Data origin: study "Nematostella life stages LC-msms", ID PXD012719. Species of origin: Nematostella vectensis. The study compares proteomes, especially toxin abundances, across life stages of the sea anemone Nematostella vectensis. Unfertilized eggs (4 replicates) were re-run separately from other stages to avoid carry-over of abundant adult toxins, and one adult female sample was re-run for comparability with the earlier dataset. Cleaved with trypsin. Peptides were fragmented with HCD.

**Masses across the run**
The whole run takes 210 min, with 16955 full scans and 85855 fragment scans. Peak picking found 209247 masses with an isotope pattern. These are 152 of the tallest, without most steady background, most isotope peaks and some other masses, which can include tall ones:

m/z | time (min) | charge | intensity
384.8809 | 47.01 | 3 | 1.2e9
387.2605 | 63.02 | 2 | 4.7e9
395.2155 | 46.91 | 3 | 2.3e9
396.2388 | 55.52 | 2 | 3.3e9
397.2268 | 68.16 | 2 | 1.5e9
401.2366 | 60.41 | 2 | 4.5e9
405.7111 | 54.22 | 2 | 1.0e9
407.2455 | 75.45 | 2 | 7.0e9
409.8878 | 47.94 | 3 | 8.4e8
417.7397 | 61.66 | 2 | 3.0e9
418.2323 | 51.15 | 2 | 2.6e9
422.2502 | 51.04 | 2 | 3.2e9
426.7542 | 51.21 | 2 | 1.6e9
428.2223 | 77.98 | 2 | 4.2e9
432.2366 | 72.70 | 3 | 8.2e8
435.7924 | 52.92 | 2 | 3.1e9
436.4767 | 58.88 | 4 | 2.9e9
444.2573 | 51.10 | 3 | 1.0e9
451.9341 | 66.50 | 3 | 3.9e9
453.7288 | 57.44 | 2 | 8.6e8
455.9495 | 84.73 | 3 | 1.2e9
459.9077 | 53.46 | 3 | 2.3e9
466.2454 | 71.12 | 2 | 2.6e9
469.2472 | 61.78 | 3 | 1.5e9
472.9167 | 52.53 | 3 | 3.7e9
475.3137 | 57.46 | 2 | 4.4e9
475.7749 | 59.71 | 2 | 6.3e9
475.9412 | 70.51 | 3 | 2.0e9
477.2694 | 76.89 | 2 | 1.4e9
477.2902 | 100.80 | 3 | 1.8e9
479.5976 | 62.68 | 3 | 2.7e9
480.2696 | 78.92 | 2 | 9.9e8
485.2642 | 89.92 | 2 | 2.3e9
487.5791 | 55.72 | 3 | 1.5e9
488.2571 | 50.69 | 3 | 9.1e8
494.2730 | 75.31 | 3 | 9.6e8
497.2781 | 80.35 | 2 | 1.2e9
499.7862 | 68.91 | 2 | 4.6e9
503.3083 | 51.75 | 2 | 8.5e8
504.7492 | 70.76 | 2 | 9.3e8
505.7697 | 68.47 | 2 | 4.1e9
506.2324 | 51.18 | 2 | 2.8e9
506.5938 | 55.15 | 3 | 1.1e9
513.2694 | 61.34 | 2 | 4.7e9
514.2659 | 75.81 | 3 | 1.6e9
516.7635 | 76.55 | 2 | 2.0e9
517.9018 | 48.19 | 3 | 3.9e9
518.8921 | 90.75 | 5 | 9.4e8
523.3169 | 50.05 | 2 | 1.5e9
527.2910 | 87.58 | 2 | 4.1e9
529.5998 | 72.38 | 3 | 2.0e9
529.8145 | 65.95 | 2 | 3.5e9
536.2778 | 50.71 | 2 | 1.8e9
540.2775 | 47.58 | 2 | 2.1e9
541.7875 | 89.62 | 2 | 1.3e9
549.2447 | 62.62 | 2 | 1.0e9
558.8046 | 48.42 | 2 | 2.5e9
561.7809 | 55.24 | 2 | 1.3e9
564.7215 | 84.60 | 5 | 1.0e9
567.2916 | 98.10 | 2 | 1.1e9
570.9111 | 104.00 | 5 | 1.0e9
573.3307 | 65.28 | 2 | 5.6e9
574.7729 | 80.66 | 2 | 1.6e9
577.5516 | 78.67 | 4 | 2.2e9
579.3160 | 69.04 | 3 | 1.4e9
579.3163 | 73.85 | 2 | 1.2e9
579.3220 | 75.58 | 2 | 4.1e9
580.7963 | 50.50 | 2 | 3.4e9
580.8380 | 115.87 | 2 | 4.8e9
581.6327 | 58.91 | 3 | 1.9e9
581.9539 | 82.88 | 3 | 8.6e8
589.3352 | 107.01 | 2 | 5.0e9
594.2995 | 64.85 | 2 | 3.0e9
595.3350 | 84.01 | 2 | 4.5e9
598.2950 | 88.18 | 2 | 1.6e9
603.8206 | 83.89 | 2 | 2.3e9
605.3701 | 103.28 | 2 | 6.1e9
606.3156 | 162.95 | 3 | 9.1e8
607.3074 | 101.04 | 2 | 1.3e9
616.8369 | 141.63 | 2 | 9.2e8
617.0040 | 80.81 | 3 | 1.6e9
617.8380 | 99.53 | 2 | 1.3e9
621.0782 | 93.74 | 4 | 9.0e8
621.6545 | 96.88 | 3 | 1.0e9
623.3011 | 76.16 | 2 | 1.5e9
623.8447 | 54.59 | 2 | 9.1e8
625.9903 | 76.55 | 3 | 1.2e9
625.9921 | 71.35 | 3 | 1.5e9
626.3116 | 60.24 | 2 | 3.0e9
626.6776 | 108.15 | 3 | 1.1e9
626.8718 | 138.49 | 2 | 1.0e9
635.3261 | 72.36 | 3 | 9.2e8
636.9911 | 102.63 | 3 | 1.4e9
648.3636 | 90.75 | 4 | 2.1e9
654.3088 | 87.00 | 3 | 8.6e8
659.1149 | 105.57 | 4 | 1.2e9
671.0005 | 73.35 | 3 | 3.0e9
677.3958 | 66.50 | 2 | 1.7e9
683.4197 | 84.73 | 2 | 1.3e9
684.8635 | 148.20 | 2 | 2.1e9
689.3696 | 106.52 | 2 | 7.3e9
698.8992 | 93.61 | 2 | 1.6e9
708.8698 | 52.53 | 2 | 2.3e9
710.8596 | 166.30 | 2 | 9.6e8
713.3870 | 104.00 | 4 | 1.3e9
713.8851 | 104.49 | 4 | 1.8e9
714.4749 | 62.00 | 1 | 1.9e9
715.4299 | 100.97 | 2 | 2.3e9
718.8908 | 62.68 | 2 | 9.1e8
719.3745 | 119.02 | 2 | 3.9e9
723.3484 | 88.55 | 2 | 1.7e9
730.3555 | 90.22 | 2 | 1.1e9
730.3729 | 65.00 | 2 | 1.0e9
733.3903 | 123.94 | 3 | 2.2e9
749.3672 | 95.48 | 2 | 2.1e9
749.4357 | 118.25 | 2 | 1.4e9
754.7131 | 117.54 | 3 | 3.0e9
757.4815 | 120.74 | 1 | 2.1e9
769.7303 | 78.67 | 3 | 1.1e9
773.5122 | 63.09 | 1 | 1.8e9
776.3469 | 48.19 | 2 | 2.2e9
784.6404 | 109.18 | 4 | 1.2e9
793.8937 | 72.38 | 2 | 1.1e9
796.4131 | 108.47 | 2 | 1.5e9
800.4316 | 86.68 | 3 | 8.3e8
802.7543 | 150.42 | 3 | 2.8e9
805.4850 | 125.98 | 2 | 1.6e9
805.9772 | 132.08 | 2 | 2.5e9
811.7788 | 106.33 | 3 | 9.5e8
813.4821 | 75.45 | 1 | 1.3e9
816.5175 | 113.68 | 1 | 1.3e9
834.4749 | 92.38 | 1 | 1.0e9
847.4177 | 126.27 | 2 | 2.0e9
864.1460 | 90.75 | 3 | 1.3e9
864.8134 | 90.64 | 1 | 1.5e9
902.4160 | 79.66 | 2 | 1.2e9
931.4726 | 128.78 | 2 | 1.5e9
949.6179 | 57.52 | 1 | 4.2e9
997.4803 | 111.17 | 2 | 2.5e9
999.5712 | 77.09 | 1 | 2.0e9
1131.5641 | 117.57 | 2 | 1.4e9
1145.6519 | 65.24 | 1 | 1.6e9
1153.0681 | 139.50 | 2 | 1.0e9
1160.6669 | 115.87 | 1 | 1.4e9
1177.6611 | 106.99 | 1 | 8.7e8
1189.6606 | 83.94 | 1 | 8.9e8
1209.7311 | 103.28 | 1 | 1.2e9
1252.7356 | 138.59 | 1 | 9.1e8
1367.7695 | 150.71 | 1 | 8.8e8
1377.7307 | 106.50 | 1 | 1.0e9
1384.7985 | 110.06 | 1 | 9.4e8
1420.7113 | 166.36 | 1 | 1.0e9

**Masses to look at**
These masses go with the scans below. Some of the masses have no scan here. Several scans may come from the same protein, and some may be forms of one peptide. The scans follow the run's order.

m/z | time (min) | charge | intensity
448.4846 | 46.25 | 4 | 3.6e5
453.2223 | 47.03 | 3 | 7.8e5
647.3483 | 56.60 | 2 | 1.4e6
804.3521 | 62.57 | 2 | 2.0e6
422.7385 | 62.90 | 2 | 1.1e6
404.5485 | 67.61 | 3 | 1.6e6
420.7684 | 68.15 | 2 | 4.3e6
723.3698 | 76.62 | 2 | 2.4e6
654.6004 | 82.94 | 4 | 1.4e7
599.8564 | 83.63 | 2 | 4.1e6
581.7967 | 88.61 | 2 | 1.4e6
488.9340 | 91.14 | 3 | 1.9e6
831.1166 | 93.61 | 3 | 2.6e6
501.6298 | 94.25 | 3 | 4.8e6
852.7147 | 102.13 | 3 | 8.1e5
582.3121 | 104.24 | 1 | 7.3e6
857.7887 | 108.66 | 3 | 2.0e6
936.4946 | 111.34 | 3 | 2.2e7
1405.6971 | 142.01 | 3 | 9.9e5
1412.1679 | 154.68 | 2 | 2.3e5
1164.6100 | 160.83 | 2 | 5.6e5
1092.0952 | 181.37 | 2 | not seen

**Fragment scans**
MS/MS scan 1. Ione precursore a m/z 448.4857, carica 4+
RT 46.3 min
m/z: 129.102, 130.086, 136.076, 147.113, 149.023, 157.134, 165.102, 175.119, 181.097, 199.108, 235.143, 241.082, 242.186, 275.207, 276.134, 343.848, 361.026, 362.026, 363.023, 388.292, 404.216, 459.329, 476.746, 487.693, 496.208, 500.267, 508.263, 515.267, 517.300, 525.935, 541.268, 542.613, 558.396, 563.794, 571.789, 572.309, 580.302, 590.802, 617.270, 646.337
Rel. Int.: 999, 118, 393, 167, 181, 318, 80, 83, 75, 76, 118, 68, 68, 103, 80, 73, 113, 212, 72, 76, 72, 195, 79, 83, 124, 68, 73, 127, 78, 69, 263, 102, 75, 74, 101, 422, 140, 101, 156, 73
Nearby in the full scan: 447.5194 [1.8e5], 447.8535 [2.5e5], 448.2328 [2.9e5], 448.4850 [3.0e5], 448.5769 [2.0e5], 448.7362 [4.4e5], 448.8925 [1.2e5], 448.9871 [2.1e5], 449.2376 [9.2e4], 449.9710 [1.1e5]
Peak labels:
147.113 y1 +K
275.207 y2 +K
388.292 y3 +L
459.329 y4 +A
558.396 y5 +V
525.935 y13^3
496.208 b8^2
617.270 b10^2 +LE
129.102 y1-18
130.086 y1-17
199.108 b2-17
487.693 b8-17^2
Leading candidate: KSPEC(+57.02)HHDLEVALKK
How sure: 0.99
Source protein: Nuclear pore complex protein Nup205 (NEMVEDRAFT_v1g137206, A7SXW2)

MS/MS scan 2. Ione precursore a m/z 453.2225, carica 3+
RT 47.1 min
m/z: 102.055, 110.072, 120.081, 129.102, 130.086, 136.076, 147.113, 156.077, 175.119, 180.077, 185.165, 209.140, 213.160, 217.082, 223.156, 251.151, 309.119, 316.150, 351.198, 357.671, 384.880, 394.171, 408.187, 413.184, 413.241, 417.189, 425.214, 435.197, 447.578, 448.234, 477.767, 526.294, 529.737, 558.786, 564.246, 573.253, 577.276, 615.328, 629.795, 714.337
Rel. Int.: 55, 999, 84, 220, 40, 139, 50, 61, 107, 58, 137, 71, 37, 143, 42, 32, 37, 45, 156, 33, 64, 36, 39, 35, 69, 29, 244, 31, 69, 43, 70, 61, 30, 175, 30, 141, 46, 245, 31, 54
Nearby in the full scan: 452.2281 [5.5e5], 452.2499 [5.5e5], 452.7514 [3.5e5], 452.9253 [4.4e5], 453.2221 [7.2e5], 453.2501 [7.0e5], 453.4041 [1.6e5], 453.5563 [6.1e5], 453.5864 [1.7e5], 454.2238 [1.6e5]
Peak labels:
175.119 y1 +R
448.234 y4 +MAA
577.276 y5 +E
714.337 y6 +H
357.671 y6^2
529.737 y9^2 +SEQ
573.253 y10^2 +S
629.795 y11^2 +L
213.160 b2 +VL
413.184 y7-17^2
564.246 y10-18^2
185.165 a2
217.082 internal-SE
102.055 Imm-E
110.072 Imm-H
Leading candidate: VLSSEQHEMAAR
How sure: 0.99
Source protein: uridine/cytidine kinase (NEMVEDRAFT_v1g206949, A7S545)

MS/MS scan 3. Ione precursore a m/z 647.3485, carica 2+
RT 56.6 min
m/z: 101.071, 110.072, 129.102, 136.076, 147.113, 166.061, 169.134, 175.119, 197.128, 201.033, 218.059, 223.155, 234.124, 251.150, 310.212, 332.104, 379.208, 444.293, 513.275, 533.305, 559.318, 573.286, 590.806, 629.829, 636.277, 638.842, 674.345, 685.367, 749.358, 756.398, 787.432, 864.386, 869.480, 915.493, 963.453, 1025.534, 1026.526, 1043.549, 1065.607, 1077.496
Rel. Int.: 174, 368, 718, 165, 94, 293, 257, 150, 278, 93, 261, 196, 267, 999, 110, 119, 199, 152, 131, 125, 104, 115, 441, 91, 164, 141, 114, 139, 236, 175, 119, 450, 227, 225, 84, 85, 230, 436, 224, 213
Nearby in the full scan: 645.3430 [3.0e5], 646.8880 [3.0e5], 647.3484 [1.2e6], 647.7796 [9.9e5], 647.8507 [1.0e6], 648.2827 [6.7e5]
Peak labels:
175.119 y1 +R
444.293 y4 +VIG
559.318 y5 +D
674.345 y6 +D
787.432 y7 +L
915.493 y8 +Q
1043.549 y9 +Q
590.806 y10^2 +H
251.150 b2 +LH
379.208 b3 +Q
1025.534 y9-18
1026.526 y9-17
513.275 y9-18^2
223.155 a2
638.842 prec-17^2
101.071 Imm-Q
110.072 Imm-H
Leading candidate: LHQQLDDVIGR
How sure: 0.99
Source protein: Steroid 21-hydroxylase (NEMVEDRAFT_v1g234969, A7S5T4)

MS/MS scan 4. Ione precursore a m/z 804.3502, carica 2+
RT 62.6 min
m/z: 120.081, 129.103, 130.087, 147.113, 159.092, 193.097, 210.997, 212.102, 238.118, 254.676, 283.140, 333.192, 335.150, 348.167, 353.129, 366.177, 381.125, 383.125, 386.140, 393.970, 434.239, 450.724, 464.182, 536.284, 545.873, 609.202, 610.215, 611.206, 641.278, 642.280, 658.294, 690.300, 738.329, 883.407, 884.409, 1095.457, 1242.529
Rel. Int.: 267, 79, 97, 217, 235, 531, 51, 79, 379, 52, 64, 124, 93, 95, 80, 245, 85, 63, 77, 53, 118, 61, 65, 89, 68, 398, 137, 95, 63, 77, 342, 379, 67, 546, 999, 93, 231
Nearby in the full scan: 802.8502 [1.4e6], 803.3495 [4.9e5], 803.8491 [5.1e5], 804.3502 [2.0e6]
Peak labels:
147.113 y1 +K
333.192 y2 +W
434.239 y3 +T
1095.457 y9
1242.529 y10 +F
690.300 y11^2 +H
366.177 b3 +LDH
129.103 y1-18
130.087 y1-17
348.167 b3-18
464.182 b8-17^2
120.081 Imm-F
159.092 Imm-W
Leading candidate: LDHFDDSNTETWK
How sure: 0.99
Source protein: Serine protease K12H4.7 (NEMVEDRAFT_v1g204006, A7RYG7)

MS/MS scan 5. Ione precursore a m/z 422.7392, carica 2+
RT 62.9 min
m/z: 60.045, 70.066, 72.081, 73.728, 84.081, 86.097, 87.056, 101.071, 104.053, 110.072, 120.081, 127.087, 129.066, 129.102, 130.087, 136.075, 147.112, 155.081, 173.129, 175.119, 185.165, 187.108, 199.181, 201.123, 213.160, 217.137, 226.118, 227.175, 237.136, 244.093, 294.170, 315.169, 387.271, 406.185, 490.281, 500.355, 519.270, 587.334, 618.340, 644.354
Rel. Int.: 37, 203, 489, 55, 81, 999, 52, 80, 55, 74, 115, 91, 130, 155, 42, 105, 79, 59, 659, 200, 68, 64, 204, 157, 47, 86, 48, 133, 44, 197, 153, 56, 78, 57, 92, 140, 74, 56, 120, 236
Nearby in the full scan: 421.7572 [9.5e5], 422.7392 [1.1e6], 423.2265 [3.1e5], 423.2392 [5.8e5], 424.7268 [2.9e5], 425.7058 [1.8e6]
Peak labels:
175.119 y1 +R
490.281 y4 +ALM
587.334 y5 +P
294.170 y5^2
644.354 y6 +G
201.123 b2 +SL
60.045 a1
173.129 a2
127.087 internal-GP-28
155.081 internal-GP
226.118 internal-GPA
70.066 Imm-P
86.097 Imm-L/I
104.053 Imm-M
Leading candidate: SLGPALMR
How sure: 0.98
Source protein: Serine protease K12H4.7 (NEMVEDRAFT_v1g204006, A7RYG7)

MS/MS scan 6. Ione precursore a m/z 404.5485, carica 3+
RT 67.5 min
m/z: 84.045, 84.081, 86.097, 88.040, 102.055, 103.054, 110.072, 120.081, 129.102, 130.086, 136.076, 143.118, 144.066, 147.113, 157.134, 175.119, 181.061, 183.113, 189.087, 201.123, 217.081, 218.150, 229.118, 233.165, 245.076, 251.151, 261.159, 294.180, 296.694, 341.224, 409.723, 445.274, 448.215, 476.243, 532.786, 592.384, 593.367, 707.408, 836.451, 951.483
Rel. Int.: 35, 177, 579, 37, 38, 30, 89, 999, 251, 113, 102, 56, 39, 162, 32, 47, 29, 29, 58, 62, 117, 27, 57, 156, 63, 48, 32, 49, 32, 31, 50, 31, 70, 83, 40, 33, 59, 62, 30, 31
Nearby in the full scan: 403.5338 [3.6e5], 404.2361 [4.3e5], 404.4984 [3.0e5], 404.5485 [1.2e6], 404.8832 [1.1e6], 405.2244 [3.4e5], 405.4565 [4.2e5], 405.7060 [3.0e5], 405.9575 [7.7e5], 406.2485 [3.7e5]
Peak labels:
147.113 y1 +K
592.384 y5
296.694 y5^2
707.408 y6 +D
836.451 y7 +E
951.483 y8 +D
476.243 y8^2
532.786 y9^2 +L
261.159 b2 +FL
129.102 y1-18
130.086 y1-17
409.723 y7-18^2
233.165 a2
201.123 internal-LD-28
217.081 internal-DE-28
229.118 internal-LD
245.076 internal-DE
448.215 internal-DGKF
84.045 Imm-E-18
84.081 Imm-K-17
86.097 Imm-L/I
88.040 Imm-D
102.055 Imm-E
120.081 Imm-F
Leading candidate: FLDEDGKFIK
How sure: 0.98
Source protein: Steroid 21-hydroxylase (NEMVEDRAFT_v1g234969, A7S5T4)

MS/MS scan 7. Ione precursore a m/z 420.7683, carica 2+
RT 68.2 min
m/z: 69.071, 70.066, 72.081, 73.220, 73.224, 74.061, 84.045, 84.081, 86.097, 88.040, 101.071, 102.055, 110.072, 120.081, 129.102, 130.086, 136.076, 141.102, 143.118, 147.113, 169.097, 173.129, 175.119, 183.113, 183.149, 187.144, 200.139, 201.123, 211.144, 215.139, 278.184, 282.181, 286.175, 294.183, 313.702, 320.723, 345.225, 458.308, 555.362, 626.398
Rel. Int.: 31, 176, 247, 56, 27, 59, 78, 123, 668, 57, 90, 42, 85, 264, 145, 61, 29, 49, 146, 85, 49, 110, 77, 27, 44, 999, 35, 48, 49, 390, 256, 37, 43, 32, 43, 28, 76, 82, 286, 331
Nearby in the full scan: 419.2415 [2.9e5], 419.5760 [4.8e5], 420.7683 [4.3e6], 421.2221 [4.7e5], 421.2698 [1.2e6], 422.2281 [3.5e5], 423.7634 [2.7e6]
Peak labels:
175.119 y1 +R
345.225 y3 +IG
458.308 y4 +L
555.362 y5 +P
278.184 y5^2
626.398 y6 +A
313.702 y6^2
215.139 b2 +TI
286.175 b3 +A
74.061 a1
187.144 a2
141.102 internal-AP-28
169.097 internal-AP
183.149 internal-PL-28
211.144 internal-PL
282.181 internal-IAP
70.066 Imm-P
86.097 Imm-L/I
Leading candidate: TIAPLIGR
How sure: 0.99
Source protein: Cell division cycle 5-related protein (cdc5l, A7SD85)

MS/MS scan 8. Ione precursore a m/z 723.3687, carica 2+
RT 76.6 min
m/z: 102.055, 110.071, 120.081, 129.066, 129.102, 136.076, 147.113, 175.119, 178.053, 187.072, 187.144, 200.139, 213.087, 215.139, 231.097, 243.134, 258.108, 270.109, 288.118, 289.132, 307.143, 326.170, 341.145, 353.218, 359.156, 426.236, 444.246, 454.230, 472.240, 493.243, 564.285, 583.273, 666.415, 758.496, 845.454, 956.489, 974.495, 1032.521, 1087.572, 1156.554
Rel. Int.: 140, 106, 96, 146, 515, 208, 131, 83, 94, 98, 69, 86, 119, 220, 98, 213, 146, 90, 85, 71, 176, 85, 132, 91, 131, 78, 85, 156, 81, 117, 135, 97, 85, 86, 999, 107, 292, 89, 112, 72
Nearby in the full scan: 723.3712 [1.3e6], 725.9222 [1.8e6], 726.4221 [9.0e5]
Peak labels:
147.113 y1 +K
307.143 y2 +C(+57.02)
493.243 y4 +SV
564.285 y5 +A
845.454 y8 +PAL
974.495 y9 +E
1087.572 y10 +L
129.066 b2 +AG
258.108 b3 +E
359.156 b4 +T
472.240 b5 +L
129.102 y1-18
289.132 y2-18
956.489 y9-18
341.145 b4-18
454.230 b5-18
583.273 b6-18
444.246 a5
187.072 internal-GE
187.144 internal-TL-28
213.087 internal-ET-18
215.139 internal-TL
231.097 internal-ET
243.134 internal-LE
270.109 internal-GET-18
288.118 internal-GET
353.218 internal-PALA
102.055 Imm-E
Leading candidate: AGETLEPALASVC(+57.02)K
How sure: 0.99
Source protein: uridine/cytidine kinase (NEMVEDRAFT_v1g206949, A7S545)

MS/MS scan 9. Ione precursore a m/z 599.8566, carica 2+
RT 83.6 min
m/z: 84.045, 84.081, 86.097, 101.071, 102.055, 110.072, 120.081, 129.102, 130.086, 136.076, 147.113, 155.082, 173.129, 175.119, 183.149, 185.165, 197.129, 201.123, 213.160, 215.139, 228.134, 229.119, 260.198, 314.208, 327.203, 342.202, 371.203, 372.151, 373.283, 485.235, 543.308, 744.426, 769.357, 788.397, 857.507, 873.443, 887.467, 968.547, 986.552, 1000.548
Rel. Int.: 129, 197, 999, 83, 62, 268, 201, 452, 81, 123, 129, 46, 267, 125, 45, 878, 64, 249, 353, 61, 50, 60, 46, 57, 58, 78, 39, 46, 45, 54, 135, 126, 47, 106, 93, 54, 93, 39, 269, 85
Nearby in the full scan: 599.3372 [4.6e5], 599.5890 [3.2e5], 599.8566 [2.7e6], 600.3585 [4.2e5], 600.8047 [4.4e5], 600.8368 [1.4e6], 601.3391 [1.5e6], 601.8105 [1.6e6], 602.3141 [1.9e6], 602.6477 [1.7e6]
Peak labels:
147.113 y1 +K
260.198 y2 +L
373.283 y3 +L
744.426 y6 +NQE
857.507 y7 +I
986.552 y8 +E
543.308 y9^2 +V
213.160 b2 +LV
342.202 b3 +E
129.102 y1-18
130.086 y1-17
968.547 y8-18
185.165 a2
314.208 a3
201.123 internal-VE-28
228.134 internal-IN
229.119 internal-VE
372.151 internal-NQE
485.235 internal-EINQ
84.045 Imm-E-18
84.081 Imm-K-17
86.097 Imm-L/I
101.071 Imm-Q
102.055 Imm-E
Leading candidate: LVEINQELLK
How sure: 0.99
Source protein: Protein Abitram (NEMVEDRAFT_v1g216270, A7SRF3)

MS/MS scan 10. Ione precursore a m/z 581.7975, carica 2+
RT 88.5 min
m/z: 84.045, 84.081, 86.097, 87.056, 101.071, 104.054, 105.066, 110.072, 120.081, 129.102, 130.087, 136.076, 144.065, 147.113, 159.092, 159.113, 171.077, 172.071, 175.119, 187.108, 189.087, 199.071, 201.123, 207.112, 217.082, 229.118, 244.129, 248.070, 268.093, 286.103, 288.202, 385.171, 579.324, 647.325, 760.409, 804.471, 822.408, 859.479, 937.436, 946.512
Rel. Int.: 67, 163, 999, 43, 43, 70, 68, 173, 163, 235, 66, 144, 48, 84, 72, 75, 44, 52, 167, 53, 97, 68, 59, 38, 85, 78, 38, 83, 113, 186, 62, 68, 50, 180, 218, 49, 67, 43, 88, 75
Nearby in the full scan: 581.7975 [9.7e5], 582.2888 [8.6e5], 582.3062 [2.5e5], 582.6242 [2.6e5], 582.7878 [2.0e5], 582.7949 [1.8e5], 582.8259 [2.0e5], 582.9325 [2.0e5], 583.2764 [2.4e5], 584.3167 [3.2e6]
Peak labels:
175.119 y1 +R
647.325 y5
760.409 y6 +L
859.479 y7 +V
946.512 y8 +S
217.082 b2 +DT
199.071 b2-18
286.103 b3-18
385.171 b4-18
189.087 a2
159.113 internal-SV-28
187.108 internal-SV
201.123 internal-LS
84.045 Imm-Q-17
86.097 Imm-L/I
101.071 Imm-Q
159.092 Imm-W
Leading candidate: DTSVLSQWAR
How sure: 0.99
Source protein: Uncharacterized protein (NEMVEDRAFT_v1g222210, A7T4H0)

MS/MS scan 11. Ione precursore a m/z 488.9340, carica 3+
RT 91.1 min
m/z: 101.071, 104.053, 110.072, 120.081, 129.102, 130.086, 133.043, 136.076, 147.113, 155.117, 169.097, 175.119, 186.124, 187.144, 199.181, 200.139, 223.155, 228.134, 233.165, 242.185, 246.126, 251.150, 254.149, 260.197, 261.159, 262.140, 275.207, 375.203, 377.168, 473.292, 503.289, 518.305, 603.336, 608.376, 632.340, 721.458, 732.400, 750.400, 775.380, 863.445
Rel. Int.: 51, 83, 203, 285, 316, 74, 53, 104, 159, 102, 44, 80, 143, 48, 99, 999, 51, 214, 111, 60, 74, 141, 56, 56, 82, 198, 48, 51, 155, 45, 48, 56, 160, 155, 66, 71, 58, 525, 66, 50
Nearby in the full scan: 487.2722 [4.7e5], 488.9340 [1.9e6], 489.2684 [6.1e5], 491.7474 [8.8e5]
Peak labels:
147.113 y1 +K
275.207 y2 +K
608.376 y5 +GYL
721.458 y6 +L
129.102 y1-18
130.086 y1-17
473.292 y8-17^2
101.071 Imm-Q
133.043 Imm-C(cam)
136.076 Imm-Y
Leading candidate: NDC(+57.02)LQLLGYLKK
How sure: 0.90
Source protein: Nuclear pore complex protein Nup205 (NEMVEDRAFT_v1g137206, A7SXW2)

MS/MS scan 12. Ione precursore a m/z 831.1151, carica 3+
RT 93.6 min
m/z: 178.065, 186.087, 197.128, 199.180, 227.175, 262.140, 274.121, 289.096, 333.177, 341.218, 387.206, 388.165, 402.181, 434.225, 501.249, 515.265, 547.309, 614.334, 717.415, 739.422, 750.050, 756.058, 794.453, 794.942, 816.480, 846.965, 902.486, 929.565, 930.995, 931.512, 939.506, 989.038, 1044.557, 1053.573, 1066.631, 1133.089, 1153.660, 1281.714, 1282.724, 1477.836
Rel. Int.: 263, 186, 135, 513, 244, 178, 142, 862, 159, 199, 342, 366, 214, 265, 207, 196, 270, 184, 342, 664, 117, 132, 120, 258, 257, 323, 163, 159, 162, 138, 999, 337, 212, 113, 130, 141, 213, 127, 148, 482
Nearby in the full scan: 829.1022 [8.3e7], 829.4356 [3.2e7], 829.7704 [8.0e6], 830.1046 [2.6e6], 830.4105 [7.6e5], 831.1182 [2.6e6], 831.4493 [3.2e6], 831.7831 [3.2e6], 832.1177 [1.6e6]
Peak labels:
262.140 y2 +DK
333.177 y3 +A
434.225 y4 +T
547.309 y5 +L
717.415 y7 +GI
816.480 y8 +V
929.565 y9 +L
1066.631 y10 +H
1153.660 y11 +S
1281.714 y12 +Q
1477.836 y14 +PV
739.422 y14^2
846.965 y16^2 +SQ
939.506 y18^2 +GQ
989.038 y19^2 +V
1133.089 y21^2 +C(+57.02)Q
227.175 b2 +IL
387.206 b3 +C(+57.02)
515.265 b4 +Q
614.334 b5 +V
794.453 y15-18^2
794.942 y15-17^2
902.486 y17-17^2
930.995 y18-17^2
1044.557 y20-17^2
199.180 a2
186.087 internal-GQ
197.128 internal-PV
274.121 internal-LC(+57.02)
289.096 internal-C(+57.02)Q
388.165 internal-C(+57.02)QV
402.181 internal-LC(+57.02)Q
501.249 internal-LC(+57.02)QV
1282.724 y12 M+1
Leading candidate: ILC(+57.02)QVGQSQPVQSHLVGILTADK
How sure: 0.99
Source protein: Nuclear pore complex protein Nup205 (NEMVEDRAFT_v1g137206, A7SXW2)

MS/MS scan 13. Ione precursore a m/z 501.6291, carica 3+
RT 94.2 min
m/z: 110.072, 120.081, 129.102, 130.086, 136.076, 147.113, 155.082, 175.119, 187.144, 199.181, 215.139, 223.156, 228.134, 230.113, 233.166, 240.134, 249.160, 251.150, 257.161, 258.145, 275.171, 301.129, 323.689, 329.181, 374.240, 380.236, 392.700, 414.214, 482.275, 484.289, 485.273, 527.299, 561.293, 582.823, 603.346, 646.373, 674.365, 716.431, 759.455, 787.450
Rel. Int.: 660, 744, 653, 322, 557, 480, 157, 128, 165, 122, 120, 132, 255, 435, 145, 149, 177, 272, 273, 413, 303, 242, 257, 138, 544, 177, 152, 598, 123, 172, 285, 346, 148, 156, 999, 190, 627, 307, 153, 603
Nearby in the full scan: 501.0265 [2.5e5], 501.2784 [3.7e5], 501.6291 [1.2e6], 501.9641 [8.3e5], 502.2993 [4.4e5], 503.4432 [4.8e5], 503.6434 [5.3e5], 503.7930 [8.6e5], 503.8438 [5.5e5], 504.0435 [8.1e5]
Peak labels:
147.113 y1 +K
275.171 y2 +Q
374.240 y3 +V
603.346 y5 +TQ
716.431 y6 +L
414.214 b3 +LYH
527.299 b4 +L
674.365 b5 +F
787.450 b6 +L
129.102 y1-18
130.086 y1-17
257.161 y2-18
258.145 y2-17
484.289 y4-18
485.273 y4-17
249.160 a2
646.373 a5
759.455 a6
187.144 internal-LT-28
215.139 internal-LT
223.156 internal-HL-28
228.134 internal-QV
230.113 internal-TQ
251.150 internal-HL
301.129 internal-YH
329.181 internal-TQV
110.072 Imm-H
120.081 Imm-F
136.076 Imm-Y
Leading candidate: LYHLFLLTQVQK
How sure: 0.99
Source protein: Acyl-coenzyme A oxidase (NEMVEDRAFT_v1g86003, A7RLE0)

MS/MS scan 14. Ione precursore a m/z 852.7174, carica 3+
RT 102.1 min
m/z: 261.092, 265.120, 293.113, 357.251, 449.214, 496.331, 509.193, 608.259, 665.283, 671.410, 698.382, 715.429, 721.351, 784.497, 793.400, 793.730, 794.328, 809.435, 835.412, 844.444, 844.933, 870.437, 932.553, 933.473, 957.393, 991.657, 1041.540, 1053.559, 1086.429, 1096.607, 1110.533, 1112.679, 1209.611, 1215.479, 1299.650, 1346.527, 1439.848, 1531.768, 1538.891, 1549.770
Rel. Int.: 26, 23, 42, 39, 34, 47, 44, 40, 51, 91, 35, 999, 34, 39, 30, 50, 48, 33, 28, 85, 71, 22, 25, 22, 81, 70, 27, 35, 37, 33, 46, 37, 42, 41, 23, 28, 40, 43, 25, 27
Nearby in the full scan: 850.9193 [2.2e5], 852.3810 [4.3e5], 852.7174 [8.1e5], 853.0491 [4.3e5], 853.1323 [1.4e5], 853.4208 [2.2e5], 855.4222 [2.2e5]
Peak labels:
449.214 y4
665.283 y6 +SE
794.328 y7 +E
957.393 y8 +Y
1086.429 y9 +E
1215.479 y10 +E
1346.527 y11 +M
698.382 b6
1110.533 b10
1209.611 b11 +V
Leading candidate: DKLNINPEDAVMEEYESEC(+57.02)AAK isolated at M+1
How sure: 0.90
Source protein: Cell division cycle 5-related protein (cdc5l, A7SD85)

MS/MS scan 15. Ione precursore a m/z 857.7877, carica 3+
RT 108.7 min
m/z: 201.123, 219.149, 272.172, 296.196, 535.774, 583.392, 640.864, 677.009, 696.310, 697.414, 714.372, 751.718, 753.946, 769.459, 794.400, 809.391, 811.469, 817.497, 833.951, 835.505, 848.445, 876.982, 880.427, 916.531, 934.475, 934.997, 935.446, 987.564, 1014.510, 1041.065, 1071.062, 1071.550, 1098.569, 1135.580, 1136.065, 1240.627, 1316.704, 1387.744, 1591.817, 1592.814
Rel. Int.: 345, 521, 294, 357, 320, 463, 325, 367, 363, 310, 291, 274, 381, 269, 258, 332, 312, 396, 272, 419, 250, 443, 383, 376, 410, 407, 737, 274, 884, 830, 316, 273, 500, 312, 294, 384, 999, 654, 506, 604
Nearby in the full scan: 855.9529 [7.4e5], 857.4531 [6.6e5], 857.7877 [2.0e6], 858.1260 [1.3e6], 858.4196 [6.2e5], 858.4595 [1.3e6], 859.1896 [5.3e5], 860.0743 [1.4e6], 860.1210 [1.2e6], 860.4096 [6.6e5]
Peak labels:
272.172 y2 +PR
583.392 y5 +IVV
769.459 y7 +AD
916.531 y8 +F
987.564 y9 +A
1316.704 y12 +PTM
1387.744 y13 +A
1098.569 y20^2
535.774 b9^2
219.149 a2
296.196 internal-VVP
696.310 internal-PAFDQH
Leading candidate: FVKPAFDQHIAPTMAFADIVVPR isolated at M+1
How sure: 0.90
Source protein: uridine/cytidine kinase (NEMVEDRAFT_v1g206949, A7S545)

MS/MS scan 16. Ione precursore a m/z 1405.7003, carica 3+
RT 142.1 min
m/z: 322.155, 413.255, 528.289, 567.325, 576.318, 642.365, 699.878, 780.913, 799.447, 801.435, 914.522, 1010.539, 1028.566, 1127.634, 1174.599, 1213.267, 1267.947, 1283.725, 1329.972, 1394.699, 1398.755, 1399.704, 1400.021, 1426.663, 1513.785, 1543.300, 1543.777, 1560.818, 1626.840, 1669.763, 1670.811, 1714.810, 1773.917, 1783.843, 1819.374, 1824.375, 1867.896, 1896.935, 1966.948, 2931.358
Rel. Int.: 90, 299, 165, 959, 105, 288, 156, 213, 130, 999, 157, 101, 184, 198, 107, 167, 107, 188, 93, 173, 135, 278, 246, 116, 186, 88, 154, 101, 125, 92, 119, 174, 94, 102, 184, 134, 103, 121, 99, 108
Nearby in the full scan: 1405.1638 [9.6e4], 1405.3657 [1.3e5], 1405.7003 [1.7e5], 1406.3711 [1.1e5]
Peak labels:
528.289 y5
799.447 y8 +ASL
1560.818 y15
780.913 y15^2
1174.599 y22^2
1543.300 y28^2
1867.896 b16
1543.777 y15-17
1399.704 prec-18^3
1400.021 prec-17^3
Leading candidate: (-17.03)-QWQSTNTSLTPHNLIYPLFISDDPDGLEHIASLPGQAR
How sure: 0.60
Source protein: Delta-aminolevulinic acid dehydratase (NEMVEDRAFT_v1g171543, A7SKC3), if the peptide is right

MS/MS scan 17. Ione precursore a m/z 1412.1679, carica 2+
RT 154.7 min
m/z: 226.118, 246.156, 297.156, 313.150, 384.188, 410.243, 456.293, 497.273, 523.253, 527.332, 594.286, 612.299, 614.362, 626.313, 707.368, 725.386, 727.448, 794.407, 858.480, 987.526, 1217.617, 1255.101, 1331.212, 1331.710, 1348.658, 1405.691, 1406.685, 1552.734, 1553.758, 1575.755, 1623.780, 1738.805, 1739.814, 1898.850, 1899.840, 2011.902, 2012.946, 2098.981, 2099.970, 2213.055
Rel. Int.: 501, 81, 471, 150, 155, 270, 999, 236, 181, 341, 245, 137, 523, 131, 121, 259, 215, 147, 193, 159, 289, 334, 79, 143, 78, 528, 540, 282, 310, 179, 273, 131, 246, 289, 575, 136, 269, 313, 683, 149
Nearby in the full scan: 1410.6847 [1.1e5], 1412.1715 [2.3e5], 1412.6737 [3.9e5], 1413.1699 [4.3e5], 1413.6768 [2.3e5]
Peak labels:
246.156 y2 +AR
456.293 y4 +PI
527.332 y5 +A
614.362 y6 +S
727.448 y7 +L
858.480 y8 +M
987.526 y9 +E
1217.617 y11 +TE
1348.658 y12 +M
1405.691 y13 +G
1552.734 y14 +F
1623.780 y15 +A
1738.805 y16 +D
1898.850 y17 +C(+57.02)
2011.902 y18 +L
2098.981 y19 +S
612.299 b6
725.386 b7 +L
523.253 b5-18
594.286 b6-18
707.368 b7-18
794.407 b8-18
226.118 internal-PQ
297.156 internal-PQA
313.150 internal-SPQ
384.188 internal-SPQA
410.243 internal-PQAL
497.273 internal-PQALS
1406.685 y13 M+1
1739.814 y16 M+1
1899.840 y17 M+1
2099.970 y19 M+1
Leading candidate: EVSPQALSLC(+57.02)DAFGMTEEMLSAPIAR
How sure: 0.99
Source protein: Acyl-coenzyme A oxidase (NEMVEDRAFT_v1g86003, A7RLE0)

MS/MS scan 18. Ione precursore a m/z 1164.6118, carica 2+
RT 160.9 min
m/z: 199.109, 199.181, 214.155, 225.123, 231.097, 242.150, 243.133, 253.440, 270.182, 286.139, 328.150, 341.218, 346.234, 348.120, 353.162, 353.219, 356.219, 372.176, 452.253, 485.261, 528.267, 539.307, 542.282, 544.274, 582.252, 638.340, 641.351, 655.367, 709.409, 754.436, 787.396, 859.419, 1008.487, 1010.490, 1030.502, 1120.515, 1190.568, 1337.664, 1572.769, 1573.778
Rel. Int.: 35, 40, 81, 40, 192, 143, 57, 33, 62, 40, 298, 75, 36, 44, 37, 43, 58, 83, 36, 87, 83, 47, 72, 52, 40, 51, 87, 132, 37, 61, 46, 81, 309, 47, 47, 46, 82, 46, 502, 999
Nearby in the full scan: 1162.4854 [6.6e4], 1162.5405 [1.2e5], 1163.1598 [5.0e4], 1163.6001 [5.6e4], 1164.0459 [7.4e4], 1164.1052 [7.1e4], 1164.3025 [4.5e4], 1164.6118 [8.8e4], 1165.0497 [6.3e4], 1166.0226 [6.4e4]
Peak labels:
544.274 y4
859.419 y7 +SLD
1190.568 y10 +SML
1572.769 y13 +PWV
356.219 b3 +IIE
485.261 b4 +E
655.367 b6 +LG
754.436 b7 +V
199.181 a2
270.182 internal-LGV
372.176 internal-IEE
1573.778 y13 M+1
Leading candidate: IIEELGVPWVSMLSLDSFYK isolated at M+2
How sure: 0.90
Source protein: uridine/cytidine kinase (NEMVEDRAFT_v1g206949, A7S545)

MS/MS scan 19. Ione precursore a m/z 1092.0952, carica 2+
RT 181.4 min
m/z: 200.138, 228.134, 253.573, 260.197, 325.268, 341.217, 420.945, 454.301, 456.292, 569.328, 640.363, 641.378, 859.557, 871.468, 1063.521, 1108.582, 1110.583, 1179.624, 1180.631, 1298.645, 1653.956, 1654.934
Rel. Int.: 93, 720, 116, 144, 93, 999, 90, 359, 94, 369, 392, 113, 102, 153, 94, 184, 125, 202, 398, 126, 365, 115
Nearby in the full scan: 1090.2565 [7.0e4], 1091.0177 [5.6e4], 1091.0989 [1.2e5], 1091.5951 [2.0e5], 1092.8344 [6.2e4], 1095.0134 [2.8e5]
Peak labels: nothing assigned
Leading candidate: no confident match

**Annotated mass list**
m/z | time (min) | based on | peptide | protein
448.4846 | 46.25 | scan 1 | KSPEC(+57.02)HHDLEVALKK | Nuclear pore complex protein Nup205 (A7SXW2)
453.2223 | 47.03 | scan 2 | VLSSEQHEMAAR | uridine/cytidine kinase (A7S545)
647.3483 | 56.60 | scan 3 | LHQQLDDVIGR | Steroid 21-hydroxylase (A7S5T4)
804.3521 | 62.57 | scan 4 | LDHFDDSNTETWK | Serine protease K12H4.7 (A7RYG7)
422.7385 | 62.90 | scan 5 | SLGPALMR | Serine protease K12H4.7 (A7RYG7)
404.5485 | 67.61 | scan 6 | FLDEDGKFIK | Steroid 21-hydroxylase (A7S5T4)
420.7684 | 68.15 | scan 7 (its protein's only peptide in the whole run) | TIAPLIGR | cdc5l (rests on one peptide)
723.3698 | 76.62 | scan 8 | AGETLEPALASVC(+57.02)K | uridine/cytidine kinase (A7S545)
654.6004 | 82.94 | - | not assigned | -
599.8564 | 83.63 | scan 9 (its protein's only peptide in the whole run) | LVEINQELLK | Protein Abitram (A7SRF3) (rests on one peptide)
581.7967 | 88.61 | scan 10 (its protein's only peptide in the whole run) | DTSVLSQWAR | Uncharacterized protein (A7T4H0) (rests on one peptide)
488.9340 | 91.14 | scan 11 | NDC(+57.02)LQLLGYLKK | Nuclear pore complex protein Nup205 (A7SXW2)
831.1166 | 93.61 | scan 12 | ILC(+57.02)QVGQSQPVQSHLVGILTADK | Nuclear pore complex protein Nup205 (A7SXW2)
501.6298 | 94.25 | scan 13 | LYHLFLLTQVQK | Acyl-coenzyme A oxidase (A7RLE0)
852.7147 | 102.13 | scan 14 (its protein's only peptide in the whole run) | DKLNINPEDAVMEEYESEC(+57.02)AAK isolated at M+1 | cdc5l (rests on one peptide)
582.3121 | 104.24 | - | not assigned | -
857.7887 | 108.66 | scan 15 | FVKPAFDQHIAPTMAFADIVVPR isolated at M+1 | uridine/cytidine kinase (A7S545)
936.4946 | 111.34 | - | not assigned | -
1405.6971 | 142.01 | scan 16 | (-17.03)-QWQSTNTSLTPHNLIYPLFISDDPDGLEHIASLPGQAR (uncertain) | Delta-aminolevulinic acid dehydratase (A7SKC3), if the peptide is right
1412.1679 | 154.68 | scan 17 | EVSPQALSLC(+57.02)DAFGMTEEMLSAPIAR | Acyl-coenzyme A oxidase (A7RLE0)
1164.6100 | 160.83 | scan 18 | IIEELGVPWVSMLSLDSFYK isolated at M+2 | uridine/cytidine kinase (A7S545)
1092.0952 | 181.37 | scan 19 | not assigned | -

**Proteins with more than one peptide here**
- Scans 1, 11 and 12: 3 peptides of Nuclear pore complex protein Nup205 (NEMVEDRAFT_v1g137206, A7SXW2). These scans cover residues 19-33, 232-243 and 909-931 of its 1957 residues.
- Scans 2, 8, 15 and 18: 4 peptides of uridine/cytidine kinase (NEMVEDRAFT_v1g206949, A7S545). These scans cover residues 113-144, 284-306 and 427-440 of its 564 residues.
- Scans 3 and 6: 2 peptides of Steroid 21-hydroxylase (NEMVEDRAFT_v1g234969, A7S5T4). These scans cover residues 324-334 and 415-424 of its 493 residues.
- Scans 4 and 5: 2 peptides of Serine protease K12H4.7 (NEMVEDRAFT_v1g204006, A7RYG7). These scans cover residues 23-35 and 279-286 of its 444 residues.
- Scans 7 and 14: 2 peptides of Cell division cycle 5-related protein (cdc5l, A7SD85). These scans cover residues 84-91 and 444-465 of its 805 residues.
- Scans 13 and 17: 2 peptides of Acyl-coenzyme A oxidase (NEMVEDRAFT_v1g86003, A7RLE0). These scans cover residues 514-525 and 554-579 of its 594 residues.